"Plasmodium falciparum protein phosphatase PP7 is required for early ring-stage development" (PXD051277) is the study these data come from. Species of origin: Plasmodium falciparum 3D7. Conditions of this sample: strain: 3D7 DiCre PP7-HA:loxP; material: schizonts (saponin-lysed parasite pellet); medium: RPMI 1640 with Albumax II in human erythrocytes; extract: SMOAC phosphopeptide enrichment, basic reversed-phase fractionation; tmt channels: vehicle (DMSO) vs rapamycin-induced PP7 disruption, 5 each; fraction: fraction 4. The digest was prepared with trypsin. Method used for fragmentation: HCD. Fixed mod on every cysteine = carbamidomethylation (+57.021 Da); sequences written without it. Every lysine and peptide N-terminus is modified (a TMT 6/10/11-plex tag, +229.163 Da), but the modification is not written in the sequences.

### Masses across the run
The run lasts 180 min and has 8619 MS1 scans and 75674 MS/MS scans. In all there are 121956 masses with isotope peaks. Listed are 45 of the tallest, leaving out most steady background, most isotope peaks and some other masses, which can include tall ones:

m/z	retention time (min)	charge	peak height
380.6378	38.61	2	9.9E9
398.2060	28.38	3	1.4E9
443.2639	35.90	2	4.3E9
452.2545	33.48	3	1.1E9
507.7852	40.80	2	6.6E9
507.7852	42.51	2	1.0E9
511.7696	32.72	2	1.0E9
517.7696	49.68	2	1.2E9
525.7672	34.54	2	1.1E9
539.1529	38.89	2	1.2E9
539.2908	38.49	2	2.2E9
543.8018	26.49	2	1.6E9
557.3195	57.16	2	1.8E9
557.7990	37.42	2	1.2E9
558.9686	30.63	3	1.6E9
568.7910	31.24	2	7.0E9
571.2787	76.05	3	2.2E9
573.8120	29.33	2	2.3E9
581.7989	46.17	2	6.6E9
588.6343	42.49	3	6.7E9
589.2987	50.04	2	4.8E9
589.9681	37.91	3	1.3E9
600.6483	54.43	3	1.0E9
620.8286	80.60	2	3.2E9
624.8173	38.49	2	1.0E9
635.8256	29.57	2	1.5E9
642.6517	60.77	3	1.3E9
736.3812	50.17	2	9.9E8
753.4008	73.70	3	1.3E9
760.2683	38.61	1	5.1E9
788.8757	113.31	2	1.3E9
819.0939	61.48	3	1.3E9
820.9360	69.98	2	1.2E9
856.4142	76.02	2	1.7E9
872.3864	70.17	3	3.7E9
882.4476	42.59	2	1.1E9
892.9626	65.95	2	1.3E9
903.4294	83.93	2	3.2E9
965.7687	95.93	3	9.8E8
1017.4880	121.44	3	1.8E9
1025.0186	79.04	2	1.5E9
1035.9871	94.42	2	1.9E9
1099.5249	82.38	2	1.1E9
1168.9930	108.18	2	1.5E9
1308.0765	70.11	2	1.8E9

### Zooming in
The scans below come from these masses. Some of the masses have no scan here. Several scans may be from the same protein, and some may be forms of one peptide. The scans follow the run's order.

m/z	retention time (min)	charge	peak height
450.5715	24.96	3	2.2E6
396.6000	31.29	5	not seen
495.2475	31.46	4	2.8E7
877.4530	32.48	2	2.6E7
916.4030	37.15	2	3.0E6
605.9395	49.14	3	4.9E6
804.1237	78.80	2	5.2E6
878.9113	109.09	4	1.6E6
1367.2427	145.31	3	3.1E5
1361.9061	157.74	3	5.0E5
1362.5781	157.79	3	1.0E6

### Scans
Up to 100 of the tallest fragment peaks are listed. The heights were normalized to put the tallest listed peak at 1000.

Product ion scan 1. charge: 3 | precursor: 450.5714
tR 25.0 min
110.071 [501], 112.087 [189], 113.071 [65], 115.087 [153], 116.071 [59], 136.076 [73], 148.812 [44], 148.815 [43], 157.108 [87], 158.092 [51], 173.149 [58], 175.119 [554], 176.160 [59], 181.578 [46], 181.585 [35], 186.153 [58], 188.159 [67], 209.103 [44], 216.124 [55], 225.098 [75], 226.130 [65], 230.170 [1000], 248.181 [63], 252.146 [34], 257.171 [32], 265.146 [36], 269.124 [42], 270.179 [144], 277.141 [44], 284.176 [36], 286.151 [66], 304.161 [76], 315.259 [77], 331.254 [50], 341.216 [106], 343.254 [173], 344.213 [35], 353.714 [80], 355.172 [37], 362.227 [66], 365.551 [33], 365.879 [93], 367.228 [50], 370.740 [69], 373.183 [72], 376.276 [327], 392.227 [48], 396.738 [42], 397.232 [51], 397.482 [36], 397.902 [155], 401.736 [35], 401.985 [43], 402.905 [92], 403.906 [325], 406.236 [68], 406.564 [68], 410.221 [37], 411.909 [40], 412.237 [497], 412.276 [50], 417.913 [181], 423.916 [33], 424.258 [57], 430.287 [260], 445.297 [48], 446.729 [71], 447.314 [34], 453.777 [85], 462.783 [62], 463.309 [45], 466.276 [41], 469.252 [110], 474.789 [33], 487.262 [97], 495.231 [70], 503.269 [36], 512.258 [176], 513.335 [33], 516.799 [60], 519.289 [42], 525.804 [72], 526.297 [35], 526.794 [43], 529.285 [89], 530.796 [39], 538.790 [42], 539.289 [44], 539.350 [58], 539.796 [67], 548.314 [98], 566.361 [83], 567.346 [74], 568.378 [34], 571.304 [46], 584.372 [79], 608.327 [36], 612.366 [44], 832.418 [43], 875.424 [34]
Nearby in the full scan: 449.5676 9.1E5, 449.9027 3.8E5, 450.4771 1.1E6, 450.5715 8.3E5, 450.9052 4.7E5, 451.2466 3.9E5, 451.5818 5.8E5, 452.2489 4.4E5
Candidates:
1) ISHRS[+79.9663]RER, 99%
Labelled peaks:
y1	175.119
y2	304.161
b1	343.254
b2	430.287
b3	567.346
b3 2+	284.176
b4 2+	362.227
y1-H2O	157.108
y1-NH3	158.092
y2-H2O	286.151
y4-H3PO4	529.285
y4-H3PO4 2+	265.146
b2-H2O	412.276
b4-NH3 2+	353.714
b5-H3PO4 2+	396.738
b6-H3PO4 2+	474.789
a1	315.259
a3	539.350
precursor-H3PO4 3+	417.913
imm(H)	110.071
imm(R-NH3)	112.087
intact tag	230.170

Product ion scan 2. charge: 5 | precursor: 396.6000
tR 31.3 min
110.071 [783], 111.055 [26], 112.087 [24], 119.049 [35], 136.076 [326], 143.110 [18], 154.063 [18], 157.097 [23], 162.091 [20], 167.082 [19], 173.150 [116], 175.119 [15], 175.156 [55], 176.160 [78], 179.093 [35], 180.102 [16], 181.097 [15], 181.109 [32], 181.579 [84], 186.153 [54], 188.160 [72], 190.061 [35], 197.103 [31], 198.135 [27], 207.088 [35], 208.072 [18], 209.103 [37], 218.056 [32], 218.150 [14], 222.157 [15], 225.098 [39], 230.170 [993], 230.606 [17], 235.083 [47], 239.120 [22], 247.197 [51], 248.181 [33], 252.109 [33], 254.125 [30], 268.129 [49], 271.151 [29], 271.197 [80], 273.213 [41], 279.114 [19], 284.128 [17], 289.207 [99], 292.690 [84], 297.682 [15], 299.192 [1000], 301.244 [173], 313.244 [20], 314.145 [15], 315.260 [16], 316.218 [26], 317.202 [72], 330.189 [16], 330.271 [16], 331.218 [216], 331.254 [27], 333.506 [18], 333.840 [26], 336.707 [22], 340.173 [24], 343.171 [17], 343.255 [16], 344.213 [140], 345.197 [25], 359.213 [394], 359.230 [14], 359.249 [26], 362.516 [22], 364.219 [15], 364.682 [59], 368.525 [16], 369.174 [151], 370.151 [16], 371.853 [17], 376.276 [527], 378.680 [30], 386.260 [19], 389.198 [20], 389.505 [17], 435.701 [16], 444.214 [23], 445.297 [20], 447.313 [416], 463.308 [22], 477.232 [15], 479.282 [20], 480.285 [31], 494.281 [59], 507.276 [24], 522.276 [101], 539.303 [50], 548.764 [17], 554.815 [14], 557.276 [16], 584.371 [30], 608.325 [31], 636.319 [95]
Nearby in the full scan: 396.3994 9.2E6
Candidates:
1) EYNHNRS[+79.9663]PSHAK as its M+1 isotope, 40%
2) EYNHNRSPS[+79.9663]HAK as its M+1 isotope, 25%
Same sequence; the site is what is uncertain.
Labelled peaks for the leading candidate:
y1	376.276
y2	447.313
y3	584.371
y3 2+	292.690
b1	359.213
b2	522.276
b3	636.319
b5 2+	444.214
y1-NH3	359.249
b4-NH3 2+	378.680
b5-NH3 2+	435.701
a1	331.218
a2	494.281
a3	608.325
imm(H)	110.071
imm(R-NH3)	112.087
imm(Y)	136.076
intact tag	230.170

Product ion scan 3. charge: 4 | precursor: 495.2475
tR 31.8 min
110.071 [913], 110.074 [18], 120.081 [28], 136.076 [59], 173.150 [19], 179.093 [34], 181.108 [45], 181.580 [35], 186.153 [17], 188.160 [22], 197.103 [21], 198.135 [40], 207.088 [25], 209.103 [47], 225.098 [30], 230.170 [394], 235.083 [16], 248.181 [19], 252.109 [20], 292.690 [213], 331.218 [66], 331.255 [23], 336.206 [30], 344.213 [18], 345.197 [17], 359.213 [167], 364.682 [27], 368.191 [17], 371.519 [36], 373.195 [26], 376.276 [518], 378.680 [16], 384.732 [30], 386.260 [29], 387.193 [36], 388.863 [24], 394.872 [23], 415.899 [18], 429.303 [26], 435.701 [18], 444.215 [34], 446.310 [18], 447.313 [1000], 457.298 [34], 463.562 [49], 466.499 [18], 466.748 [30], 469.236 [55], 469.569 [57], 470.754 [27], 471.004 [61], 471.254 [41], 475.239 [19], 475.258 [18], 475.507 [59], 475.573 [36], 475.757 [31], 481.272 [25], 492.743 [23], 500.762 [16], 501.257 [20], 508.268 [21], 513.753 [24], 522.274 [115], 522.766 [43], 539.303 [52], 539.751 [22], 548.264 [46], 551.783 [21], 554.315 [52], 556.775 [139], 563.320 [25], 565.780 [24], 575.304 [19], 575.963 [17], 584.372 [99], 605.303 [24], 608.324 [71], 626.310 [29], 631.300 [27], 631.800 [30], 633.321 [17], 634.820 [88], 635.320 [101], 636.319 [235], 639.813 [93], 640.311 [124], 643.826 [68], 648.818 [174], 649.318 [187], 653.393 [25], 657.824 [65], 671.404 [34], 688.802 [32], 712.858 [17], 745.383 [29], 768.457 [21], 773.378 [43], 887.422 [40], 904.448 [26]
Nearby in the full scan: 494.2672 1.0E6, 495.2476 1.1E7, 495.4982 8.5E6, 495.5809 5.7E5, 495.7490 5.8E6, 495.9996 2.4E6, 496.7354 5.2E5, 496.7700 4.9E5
Candidates:
1) EYNHNRS[+79.9663]PSHAK, 99%
Labelled peaks:
y1	376.276
y2	447.313
y3	584.372
y3 2+	292.690
y4	671.404
y4 2+	336.206
y5	768.457
y5 2+	384.732
b1	359.213
b2	522.274
b3	636.319
b4	773.378
b4 2+	387.193
b5	887.422
b5 2+	444.215
y2-H2O	429.303
y4-H2O	653.393
y8-H3PO4 2+	554.315
b4-NH3 2+	378.680
b5-NH3 2+	435.701
b6-NH3 2+	513.753
b7-H3PO4 2+	556.775
b8-H3PO4 2+	605.303
b9-H3PO4 2+	648.818
b9-H2O 2+	688.802
a1	331.218
a3	608.324
a4	745.383
precursor-H3PO4 4+	470.754
int HA-CO	181.108
int SH-CO	197.103
int SH-H2O	207.088
int HA	209.103
int SH	225.098
int NH	252.109
imm(H)	110.071
imm(Y)	136.076
intact tag	230.170
b9-H3PO4 2+ M+1	649.318

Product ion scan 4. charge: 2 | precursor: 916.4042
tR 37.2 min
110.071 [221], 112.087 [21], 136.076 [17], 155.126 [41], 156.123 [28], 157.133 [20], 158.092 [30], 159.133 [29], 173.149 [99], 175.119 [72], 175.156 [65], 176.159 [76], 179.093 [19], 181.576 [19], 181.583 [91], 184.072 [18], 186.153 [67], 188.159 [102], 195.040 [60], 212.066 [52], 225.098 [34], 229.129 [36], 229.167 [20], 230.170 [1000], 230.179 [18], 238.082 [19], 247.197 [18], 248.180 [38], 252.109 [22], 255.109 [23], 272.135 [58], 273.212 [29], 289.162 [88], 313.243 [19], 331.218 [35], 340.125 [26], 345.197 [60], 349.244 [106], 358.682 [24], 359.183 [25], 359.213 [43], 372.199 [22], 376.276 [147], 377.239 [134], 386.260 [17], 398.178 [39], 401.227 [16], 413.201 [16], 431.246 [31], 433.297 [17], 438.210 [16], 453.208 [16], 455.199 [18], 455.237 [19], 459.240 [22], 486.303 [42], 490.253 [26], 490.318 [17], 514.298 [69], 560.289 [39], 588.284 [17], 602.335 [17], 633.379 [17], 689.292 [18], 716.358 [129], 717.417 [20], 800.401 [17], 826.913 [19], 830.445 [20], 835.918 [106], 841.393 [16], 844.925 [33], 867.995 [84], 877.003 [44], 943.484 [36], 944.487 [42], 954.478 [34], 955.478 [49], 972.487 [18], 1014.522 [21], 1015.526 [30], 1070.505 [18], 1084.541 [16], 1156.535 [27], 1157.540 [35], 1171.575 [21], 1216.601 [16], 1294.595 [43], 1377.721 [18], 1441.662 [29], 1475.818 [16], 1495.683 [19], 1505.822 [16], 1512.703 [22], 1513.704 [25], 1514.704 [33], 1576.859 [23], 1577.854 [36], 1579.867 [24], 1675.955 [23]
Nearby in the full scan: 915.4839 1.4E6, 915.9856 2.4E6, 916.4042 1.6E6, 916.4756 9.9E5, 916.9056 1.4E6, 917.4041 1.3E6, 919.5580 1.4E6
Candidates:
1) FHSDINASNM[+15.9949]T[+79.9663]NR, 60%
2) FHSDINAS[+79.9663]NM[+15.9949]TNR, 35%
Same sequence; the site is what is uncertain.
Labelled peaks for the leading candidate:
y1	175.119
y2	289.162
b1	377.239
b2	514.298
b4	716.358
b6	943.484
b7	1014.522
y1-NH3	158.092
y2-NH3	272.135
y3-H3PO4	372.199
a1	349.244
a2	486.303
int HSD	340.125
int HSDI	453.208
imm(H)	110.071
imm(R-NH3)	112.087
intact tag	230.170
b6 M+1	944.487

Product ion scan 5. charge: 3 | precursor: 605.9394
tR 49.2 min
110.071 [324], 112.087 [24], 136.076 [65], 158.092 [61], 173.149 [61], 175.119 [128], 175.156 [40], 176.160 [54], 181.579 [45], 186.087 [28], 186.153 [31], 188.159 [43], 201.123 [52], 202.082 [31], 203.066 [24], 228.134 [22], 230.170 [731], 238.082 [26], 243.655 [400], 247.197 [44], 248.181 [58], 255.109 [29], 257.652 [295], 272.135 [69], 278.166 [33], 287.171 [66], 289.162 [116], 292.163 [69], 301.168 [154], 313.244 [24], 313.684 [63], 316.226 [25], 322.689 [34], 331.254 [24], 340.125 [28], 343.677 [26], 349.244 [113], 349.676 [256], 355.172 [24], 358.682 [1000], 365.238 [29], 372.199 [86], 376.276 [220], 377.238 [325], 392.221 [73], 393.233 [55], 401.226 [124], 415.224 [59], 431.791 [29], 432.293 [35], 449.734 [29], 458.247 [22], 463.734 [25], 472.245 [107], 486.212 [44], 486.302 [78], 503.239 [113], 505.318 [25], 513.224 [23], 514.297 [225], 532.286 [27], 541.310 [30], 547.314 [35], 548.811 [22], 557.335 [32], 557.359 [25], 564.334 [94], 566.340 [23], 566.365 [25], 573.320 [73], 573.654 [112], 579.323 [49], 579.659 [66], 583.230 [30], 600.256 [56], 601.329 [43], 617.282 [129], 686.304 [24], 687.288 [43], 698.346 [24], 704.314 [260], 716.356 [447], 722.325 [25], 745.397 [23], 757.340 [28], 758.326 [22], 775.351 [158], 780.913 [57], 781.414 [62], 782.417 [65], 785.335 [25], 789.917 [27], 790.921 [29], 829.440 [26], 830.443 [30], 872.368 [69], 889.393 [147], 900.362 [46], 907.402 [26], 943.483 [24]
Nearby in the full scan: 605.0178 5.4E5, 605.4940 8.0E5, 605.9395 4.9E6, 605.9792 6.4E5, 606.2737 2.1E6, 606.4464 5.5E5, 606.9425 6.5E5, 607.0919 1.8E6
Candidates:
1) FHSDINASNMT[+79.9663]NR, 99%
Labelled peaks:
y1	175.119
y2	289.162
b1	377.238
b2	514.297
b2 2+	257.652
b3	601.329
b3 2+	301.168
b4	716.356
b4 2+	358.682
b5	829.440
b5 2+	415.224
b6	943.483
b6 2+	472.245
y1-NH3	158.092
y2-NH3	272.135
y3-H3PO4	372.199
y4-H3PO4	503.239
y5-H3PO4	617.282
y6-H3PO4	704.314
y7-H3PO4	775.351
y8-H3PO4	889.393
b3-H2O 2+	292.163
b4-H2O	698.346
b4-H2O 2+	349.676
b6-NH3 2+	463.734
a1	349.244
a2	486.302
int NA	186.087
int SN	202.082
int SD	203.066
int IN	228.134
int HSD	340.125
imm(H)	110.071
imm(R-NH3)	112.087
intact tag	230.170

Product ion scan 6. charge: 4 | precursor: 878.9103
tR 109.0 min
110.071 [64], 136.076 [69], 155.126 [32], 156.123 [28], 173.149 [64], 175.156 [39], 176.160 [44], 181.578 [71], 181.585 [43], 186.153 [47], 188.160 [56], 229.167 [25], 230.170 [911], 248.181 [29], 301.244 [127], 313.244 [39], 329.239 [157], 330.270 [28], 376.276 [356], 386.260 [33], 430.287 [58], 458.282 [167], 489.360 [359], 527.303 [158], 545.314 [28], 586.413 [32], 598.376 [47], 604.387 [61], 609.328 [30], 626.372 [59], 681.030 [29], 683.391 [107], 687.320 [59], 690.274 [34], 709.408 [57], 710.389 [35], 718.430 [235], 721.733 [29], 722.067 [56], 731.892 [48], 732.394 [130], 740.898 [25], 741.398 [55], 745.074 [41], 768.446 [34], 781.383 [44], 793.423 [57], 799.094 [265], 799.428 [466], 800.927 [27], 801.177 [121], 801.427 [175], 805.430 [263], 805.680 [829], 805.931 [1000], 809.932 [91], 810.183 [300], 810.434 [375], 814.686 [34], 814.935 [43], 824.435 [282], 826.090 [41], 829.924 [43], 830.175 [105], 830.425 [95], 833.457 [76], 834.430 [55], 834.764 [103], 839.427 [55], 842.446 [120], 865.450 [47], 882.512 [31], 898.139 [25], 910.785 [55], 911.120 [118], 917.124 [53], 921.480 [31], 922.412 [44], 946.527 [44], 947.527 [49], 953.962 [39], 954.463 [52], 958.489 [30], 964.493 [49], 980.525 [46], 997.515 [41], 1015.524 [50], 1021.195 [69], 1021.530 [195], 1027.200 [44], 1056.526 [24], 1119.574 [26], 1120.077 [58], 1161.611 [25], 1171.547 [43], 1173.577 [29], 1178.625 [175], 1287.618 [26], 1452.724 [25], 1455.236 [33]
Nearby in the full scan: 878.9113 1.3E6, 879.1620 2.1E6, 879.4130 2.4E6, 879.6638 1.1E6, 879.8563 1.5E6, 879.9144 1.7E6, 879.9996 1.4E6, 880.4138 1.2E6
Candidates:
1) VES[+79.9663]VTDY[+79.9663]S[+79.9663]DRENLKPTFDNDIK, 60%
2) VESVT[+79.9663]DY[+79.9663]S[+79.9663]DRENLKPTFDNDIK, 20%
3) VES[+79.9663]VT[+79.9663]DYS[+79.9663]DRENLKPTFDNDIK, 10%
4) VES[+79.9663]VT[+79.9663]DY[+79.9663]SDRENLKPTFDNDIK, 5%
Same sequence; the site is what is uncertain.
Labelled peaks for the leading candidate:
y1	376.276
y2	489.360
y3	604.387
y4	718.430
y5	833.457
y6	980.525
y8	1178.625
y9 2+	768.446
y12 2+	946.527
y13 3+	683.391
y14 3+	721.733
b1	329.239
b2	458.282
b3-H3PO4	527.303
b4-H3PO4	626.372
b6-H3PO4	842.446
b6-H2O	922.412
a1	301.244
a2	430.287
precursor 3+	1171.547
int PTFDND	690.274
imm(Y)	136.076
intact tag	230.170
y14 3+ M+1	722.067

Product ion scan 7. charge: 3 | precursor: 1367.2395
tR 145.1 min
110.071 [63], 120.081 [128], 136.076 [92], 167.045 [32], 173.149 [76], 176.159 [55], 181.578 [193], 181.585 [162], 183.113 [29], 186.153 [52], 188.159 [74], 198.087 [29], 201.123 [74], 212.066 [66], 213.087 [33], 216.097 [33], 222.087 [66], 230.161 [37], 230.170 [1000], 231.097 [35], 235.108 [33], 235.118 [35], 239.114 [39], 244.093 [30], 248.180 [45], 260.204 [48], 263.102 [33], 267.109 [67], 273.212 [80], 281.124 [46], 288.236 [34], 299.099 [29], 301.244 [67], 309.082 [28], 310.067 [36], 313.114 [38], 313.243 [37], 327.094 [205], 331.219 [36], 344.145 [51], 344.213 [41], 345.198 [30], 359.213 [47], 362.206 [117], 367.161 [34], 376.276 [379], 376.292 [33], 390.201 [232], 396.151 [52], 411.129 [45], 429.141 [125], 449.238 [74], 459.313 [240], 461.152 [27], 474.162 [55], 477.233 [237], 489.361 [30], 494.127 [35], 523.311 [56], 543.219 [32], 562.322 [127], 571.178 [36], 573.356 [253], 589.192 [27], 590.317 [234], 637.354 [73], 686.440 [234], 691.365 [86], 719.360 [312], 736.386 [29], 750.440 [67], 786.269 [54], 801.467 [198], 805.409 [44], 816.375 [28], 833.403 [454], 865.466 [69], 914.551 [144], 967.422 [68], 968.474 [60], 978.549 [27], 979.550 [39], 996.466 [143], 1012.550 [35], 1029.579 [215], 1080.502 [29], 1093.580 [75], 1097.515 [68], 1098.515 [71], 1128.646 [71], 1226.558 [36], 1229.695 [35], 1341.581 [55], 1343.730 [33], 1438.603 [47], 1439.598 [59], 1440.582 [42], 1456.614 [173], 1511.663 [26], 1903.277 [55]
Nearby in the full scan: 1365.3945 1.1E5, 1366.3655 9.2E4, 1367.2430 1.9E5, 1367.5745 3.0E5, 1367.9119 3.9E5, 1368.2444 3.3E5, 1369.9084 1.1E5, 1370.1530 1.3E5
Candidates:
1) CSLENYTEDDVTS[+79.9663]NPS[+79.9663]NDFDNTVDIDLNM[+15.9949]K, 20%
2) CSLENYTEDDVT[+79.9663]S[+79.9663]NPSNDFDNTVDIDLNM[+15.9949]K, 20%
3) CSLENYTEDDVT[+79.9663]SNPS[+79.9663]NDFDNTVDIDLNM[+15.9949]K, 20%
4) CSLENYTEDDVTS[+79.9663]NPSNDFDNT[+79.9663]VDIDLNM[+15.9949]K, 10%
Same sequence; the site is what is uncertain.
Labelled peaks for the leading candidate:
y1	376.276
y2	523.311
y3	637.354
y4	750.440
y5	865.466
y6	978.549
y7	1093.580
b1	390.201
b2	477.233
b3	590.317
b4	719.360
b5	833.403
b6	996.466
b7	1097.515
b8	1226.558
b9	1341.581
b10	1456.614
y2-CH4SO	459.313
y3-CH4SO	573.356
y4-CH4SO	686.440
y5-CH4SO	801.467
y6-CH4SO	914.551
y7-CH4SO	1029.579
y8-CH4SO	1128.646
y9-CH4SO	1229.695
y10-CH4SO	1343.730
b5-NH3	816.375
b10-H2O	1438.603
a1	362.206
a2	449.238
a3	562.322
a4	691.365
a5	805.409
a6	968.474
int DID	344.145
int TEDD	461.152
int PS[+79.9663]ND	494.127
imm(F)	120.081
imm(Y)	136.076
intact tag	230.170
b7 M+1	1098.515
b10-H2O M+1	1439.598

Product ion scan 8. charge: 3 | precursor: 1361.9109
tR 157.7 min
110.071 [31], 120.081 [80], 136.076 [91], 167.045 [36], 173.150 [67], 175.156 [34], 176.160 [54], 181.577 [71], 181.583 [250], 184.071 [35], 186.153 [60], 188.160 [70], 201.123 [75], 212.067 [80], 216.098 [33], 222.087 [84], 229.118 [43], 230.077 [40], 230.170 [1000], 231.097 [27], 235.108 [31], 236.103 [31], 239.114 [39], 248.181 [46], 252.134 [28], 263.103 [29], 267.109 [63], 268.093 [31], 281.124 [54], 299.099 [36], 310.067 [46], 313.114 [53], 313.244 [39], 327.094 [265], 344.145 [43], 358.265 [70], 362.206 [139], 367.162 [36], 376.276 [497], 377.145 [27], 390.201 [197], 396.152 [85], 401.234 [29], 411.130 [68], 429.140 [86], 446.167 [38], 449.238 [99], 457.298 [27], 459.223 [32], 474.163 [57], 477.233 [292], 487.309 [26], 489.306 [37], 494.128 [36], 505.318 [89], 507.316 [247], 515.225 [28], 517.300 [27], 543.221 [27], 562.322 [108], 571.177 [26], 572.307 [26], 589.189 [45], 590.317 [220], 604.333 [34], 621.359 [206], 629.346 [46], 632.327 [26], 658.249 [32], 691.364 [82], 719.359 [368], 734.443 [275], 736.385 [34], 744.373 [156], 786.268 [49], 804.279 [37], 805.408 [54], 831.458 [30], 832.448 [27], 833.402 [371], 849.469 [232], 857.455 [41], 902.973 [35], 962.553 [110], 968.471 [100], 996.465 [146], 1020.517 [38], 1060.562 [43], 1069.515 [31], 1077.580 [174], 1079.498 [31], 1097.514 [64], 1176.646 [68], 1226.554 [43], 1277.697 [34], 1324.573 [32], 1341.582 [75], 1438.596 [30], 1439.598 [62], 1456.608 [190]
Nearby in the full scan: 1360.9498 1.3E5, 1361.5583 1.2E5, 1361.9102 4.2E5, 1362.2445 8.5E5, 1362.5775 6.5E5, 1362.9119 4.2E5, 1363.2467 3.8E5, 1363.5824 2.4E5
Candidates:
1) CSLENYTEDDVTS[+79.9663]NPS[+79.9663]NDFDNTVDIDLNMK, 35%
2) CSLENYTEDDVT[+79.9663]S[+79.9663]NPSNDFDNTVDIDLNMK, 30%
3) CSLENYTEDDVT[+79.9663]SNPS[+79.9663]NDFDNTVDIDLNMK, 30%
Same sequence; the site is what is uncertain.
Labelled peaks for the leading candidate:
y1	376.276
y2	507.316
y3	621.359
y4	734.443
y5	849.469
y6	962.553
y7	1077.580
y8	1176.646
y9	1277.697
b1	390.201
b2	477.233
b3	590.317
b4	719.359
b5	833.402
b6	996.465
b7	1097.514
b8	1226.554
b9	1341.582
b10	1456.608
y1-H2O	358.265
y2-H2O	489.306
y3-NH3	604.333
y5-H2O	831.458
y5-NH3	832.448
y7-NH3	1060.562
b2-H2O	459.223
b3-H2O	572.307
b7-H2O	1079.498
b10-H2O	1438.596
a1	362.206
a2	449.238
a3	562.322
a4	691.364
a5	805.408
a6	968.471
a7	1069.515
int SL	201.123
int NT	216.098
int DI	229.118
int ND	230.077
int TE	231.097
int DF-CO	235.108
int DF	263.103
int DID	344.145
int NDF	377.145
int PS[+79.9663]ND	494.128
imm(F)	120.081
imm(Y)	136.076
intact tag	230.170

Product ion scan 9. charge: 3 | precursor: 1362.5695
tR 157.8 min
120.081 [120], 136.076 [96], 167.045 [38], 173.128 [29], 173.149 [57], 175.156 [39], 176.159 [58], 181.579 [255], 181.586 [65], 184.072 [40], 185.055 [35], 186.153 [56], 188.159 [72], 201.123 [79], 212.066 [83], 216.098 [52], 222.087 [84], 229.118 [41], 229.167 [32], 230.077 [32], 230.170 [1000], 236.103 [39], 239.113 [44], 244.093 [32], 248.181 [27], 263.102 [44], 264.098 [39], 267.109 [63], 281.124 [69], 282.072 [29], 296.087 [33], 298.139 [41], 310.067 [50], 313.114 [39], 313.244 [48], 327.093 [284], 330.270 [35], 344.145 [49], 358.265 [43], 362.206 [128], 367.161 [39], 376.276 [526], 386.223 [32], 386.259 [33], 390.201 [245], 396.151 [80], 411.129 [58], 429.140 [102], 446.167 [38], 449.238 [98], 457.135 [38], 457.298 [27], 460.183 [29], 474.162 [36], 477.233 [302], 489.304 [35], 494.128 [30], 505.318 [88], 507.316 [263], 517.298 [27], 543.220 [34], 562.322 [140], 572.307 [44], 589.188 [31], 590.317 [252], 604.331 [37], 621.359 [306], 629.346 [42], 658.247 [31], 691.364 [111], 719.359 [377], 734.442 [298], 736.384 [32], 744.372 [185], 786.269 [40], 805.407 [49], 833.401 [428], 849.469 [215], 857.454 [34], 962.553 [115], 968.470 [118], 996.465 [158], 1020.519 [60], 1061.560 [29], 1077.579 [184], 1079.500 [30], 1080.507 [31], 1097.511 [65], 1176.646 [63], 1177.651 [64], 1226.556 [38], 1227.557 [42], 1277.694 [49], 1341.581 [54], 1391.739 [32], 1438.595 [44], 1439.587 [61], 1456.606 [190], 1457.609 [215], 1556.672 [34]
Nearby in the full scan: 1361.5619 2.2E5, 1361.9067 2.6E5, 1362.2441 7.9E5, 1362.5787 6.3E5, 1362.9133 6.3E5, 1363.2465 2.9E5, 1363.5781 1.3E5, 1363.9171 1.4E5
Candidates:
1) CSLENYTEDDVT[+79.9663]S[+79.9663]NPSN[+0.9840]DFDNTVDIDLNMK as its M+1 isotope, 35%
2) CSLENYTEDDVT[+79.9663]S[+79.9663]N[+0.9840]PSNDFDNTVDIDLNMK as its M+1 isotope, 35%
Labelled peaks for the leading candidate:
y1	376.276
y2	507.316
y3	621.359
y4	734.442
y5	849.469
y6	962.553
y7	1077.579
y8	1176.646
y9	1277.694
y10	1391.739
b1	390.201
b2	477.233
b3	590.317
b4	719.359
b5	833.401
b6	996.465
b7	1097.511
b8	1226.556
b9	1341.581
b10	1456.606
y1-H2O	358.265
y2-H2O	489.304
y3-NH3	604.331
b3-H2O	572.307
b7-H2O	1079.500
b10-H2O	1438.595
b10-NH3	1439.587
a1	362.206
a2	449.238
a3	562.322
a4	691.364
a5	805.407
a6	968.470
int SL-CO	173.128
int SL	201.123
int NT	216.098
int DI	229.118
int DN	230.077
int EN	244.093
int DF	263.102
int DID	344.145
imm(F)	120.081
imm(Y)	136.076
intact tag	230.170
b7-H2O M+1	1080.507
y8 M+1	1177.651
b8 M+1	1227.557
b10 M+1	1457.609

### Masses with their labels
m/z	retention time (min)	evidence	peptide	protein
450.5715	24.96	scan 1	ISHRS[+79.9663]RER	Cyclin-dependent kinase 2 homolog (Q8I1T4)
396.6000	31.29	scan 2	EYNHNRS[+79.9663]PSHAK as its M+1 isotope (only a guess)	Cyclin-dependent kinase 2 homolog (Q8I1T4), if the peptide is right
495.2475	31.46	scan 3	EYNHNRS[+79.9663]PSHAK	Cyclin-dependent kinase 2 homolog (Q8I1T4)
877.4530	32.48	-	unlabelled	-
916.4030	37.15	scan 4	FHSDINASNM[+15.9949]T[+79.9663]NR (site uncertain)	Cyclin-dependent kinase 2 homolog (Q8I1T4)
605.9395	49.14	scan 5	FHSDINASNMT[+79.9663]NR	Cyclin-dependent kinase 2 homolog (Q8I1T4)
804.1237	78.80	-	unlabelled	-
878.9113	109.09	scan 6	VES[+79.9663]VTDY[+79.9663]S[+79.9663]DRENLKPTFDNDIK (site uncertain)	Cyclin-dependent kinase 2 homolog (Q8I1T4)
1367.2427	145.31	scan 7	CSLENYTEDDVTS[+79.9663]NPS[+79.9663]NDFDNTVDIDLNM[+15.9949]K (only a guess)	Cyclin-dependent kinase 2 homolog (Q8I1T4), if the peptide is right
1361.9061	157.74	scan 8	CSLENYTEDDVTS[+79.9663]NPS[+79.9663]NDFDNTVDIDLNMK (site uncertain)	Cyclin-dependent kinase 2 homolog (Q8I1T4)
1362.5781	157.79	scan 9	CSLENYTEDDVT[+79.9663]S[+79.9663]NPSN[+0.9840]DFDNTVDIDLNMK as its M+1 isotope (only a guess)	Cyclin-dependent kinase 2 homolog (Q8I1T4), if the peptide is right

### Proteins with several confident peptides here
- Scans 1, 3, 4, 5, 6 and 8: 5 peptides of Cyclin-dependent kinase 2 homolog (PF3D7_0415300, Q8I1T4). These scans cover residues 256-285, 768-780, 1049-1070, 1118-1129 and 1186-1193 of its 1339 residues. Scans 2, 7 and 9 may belong here too.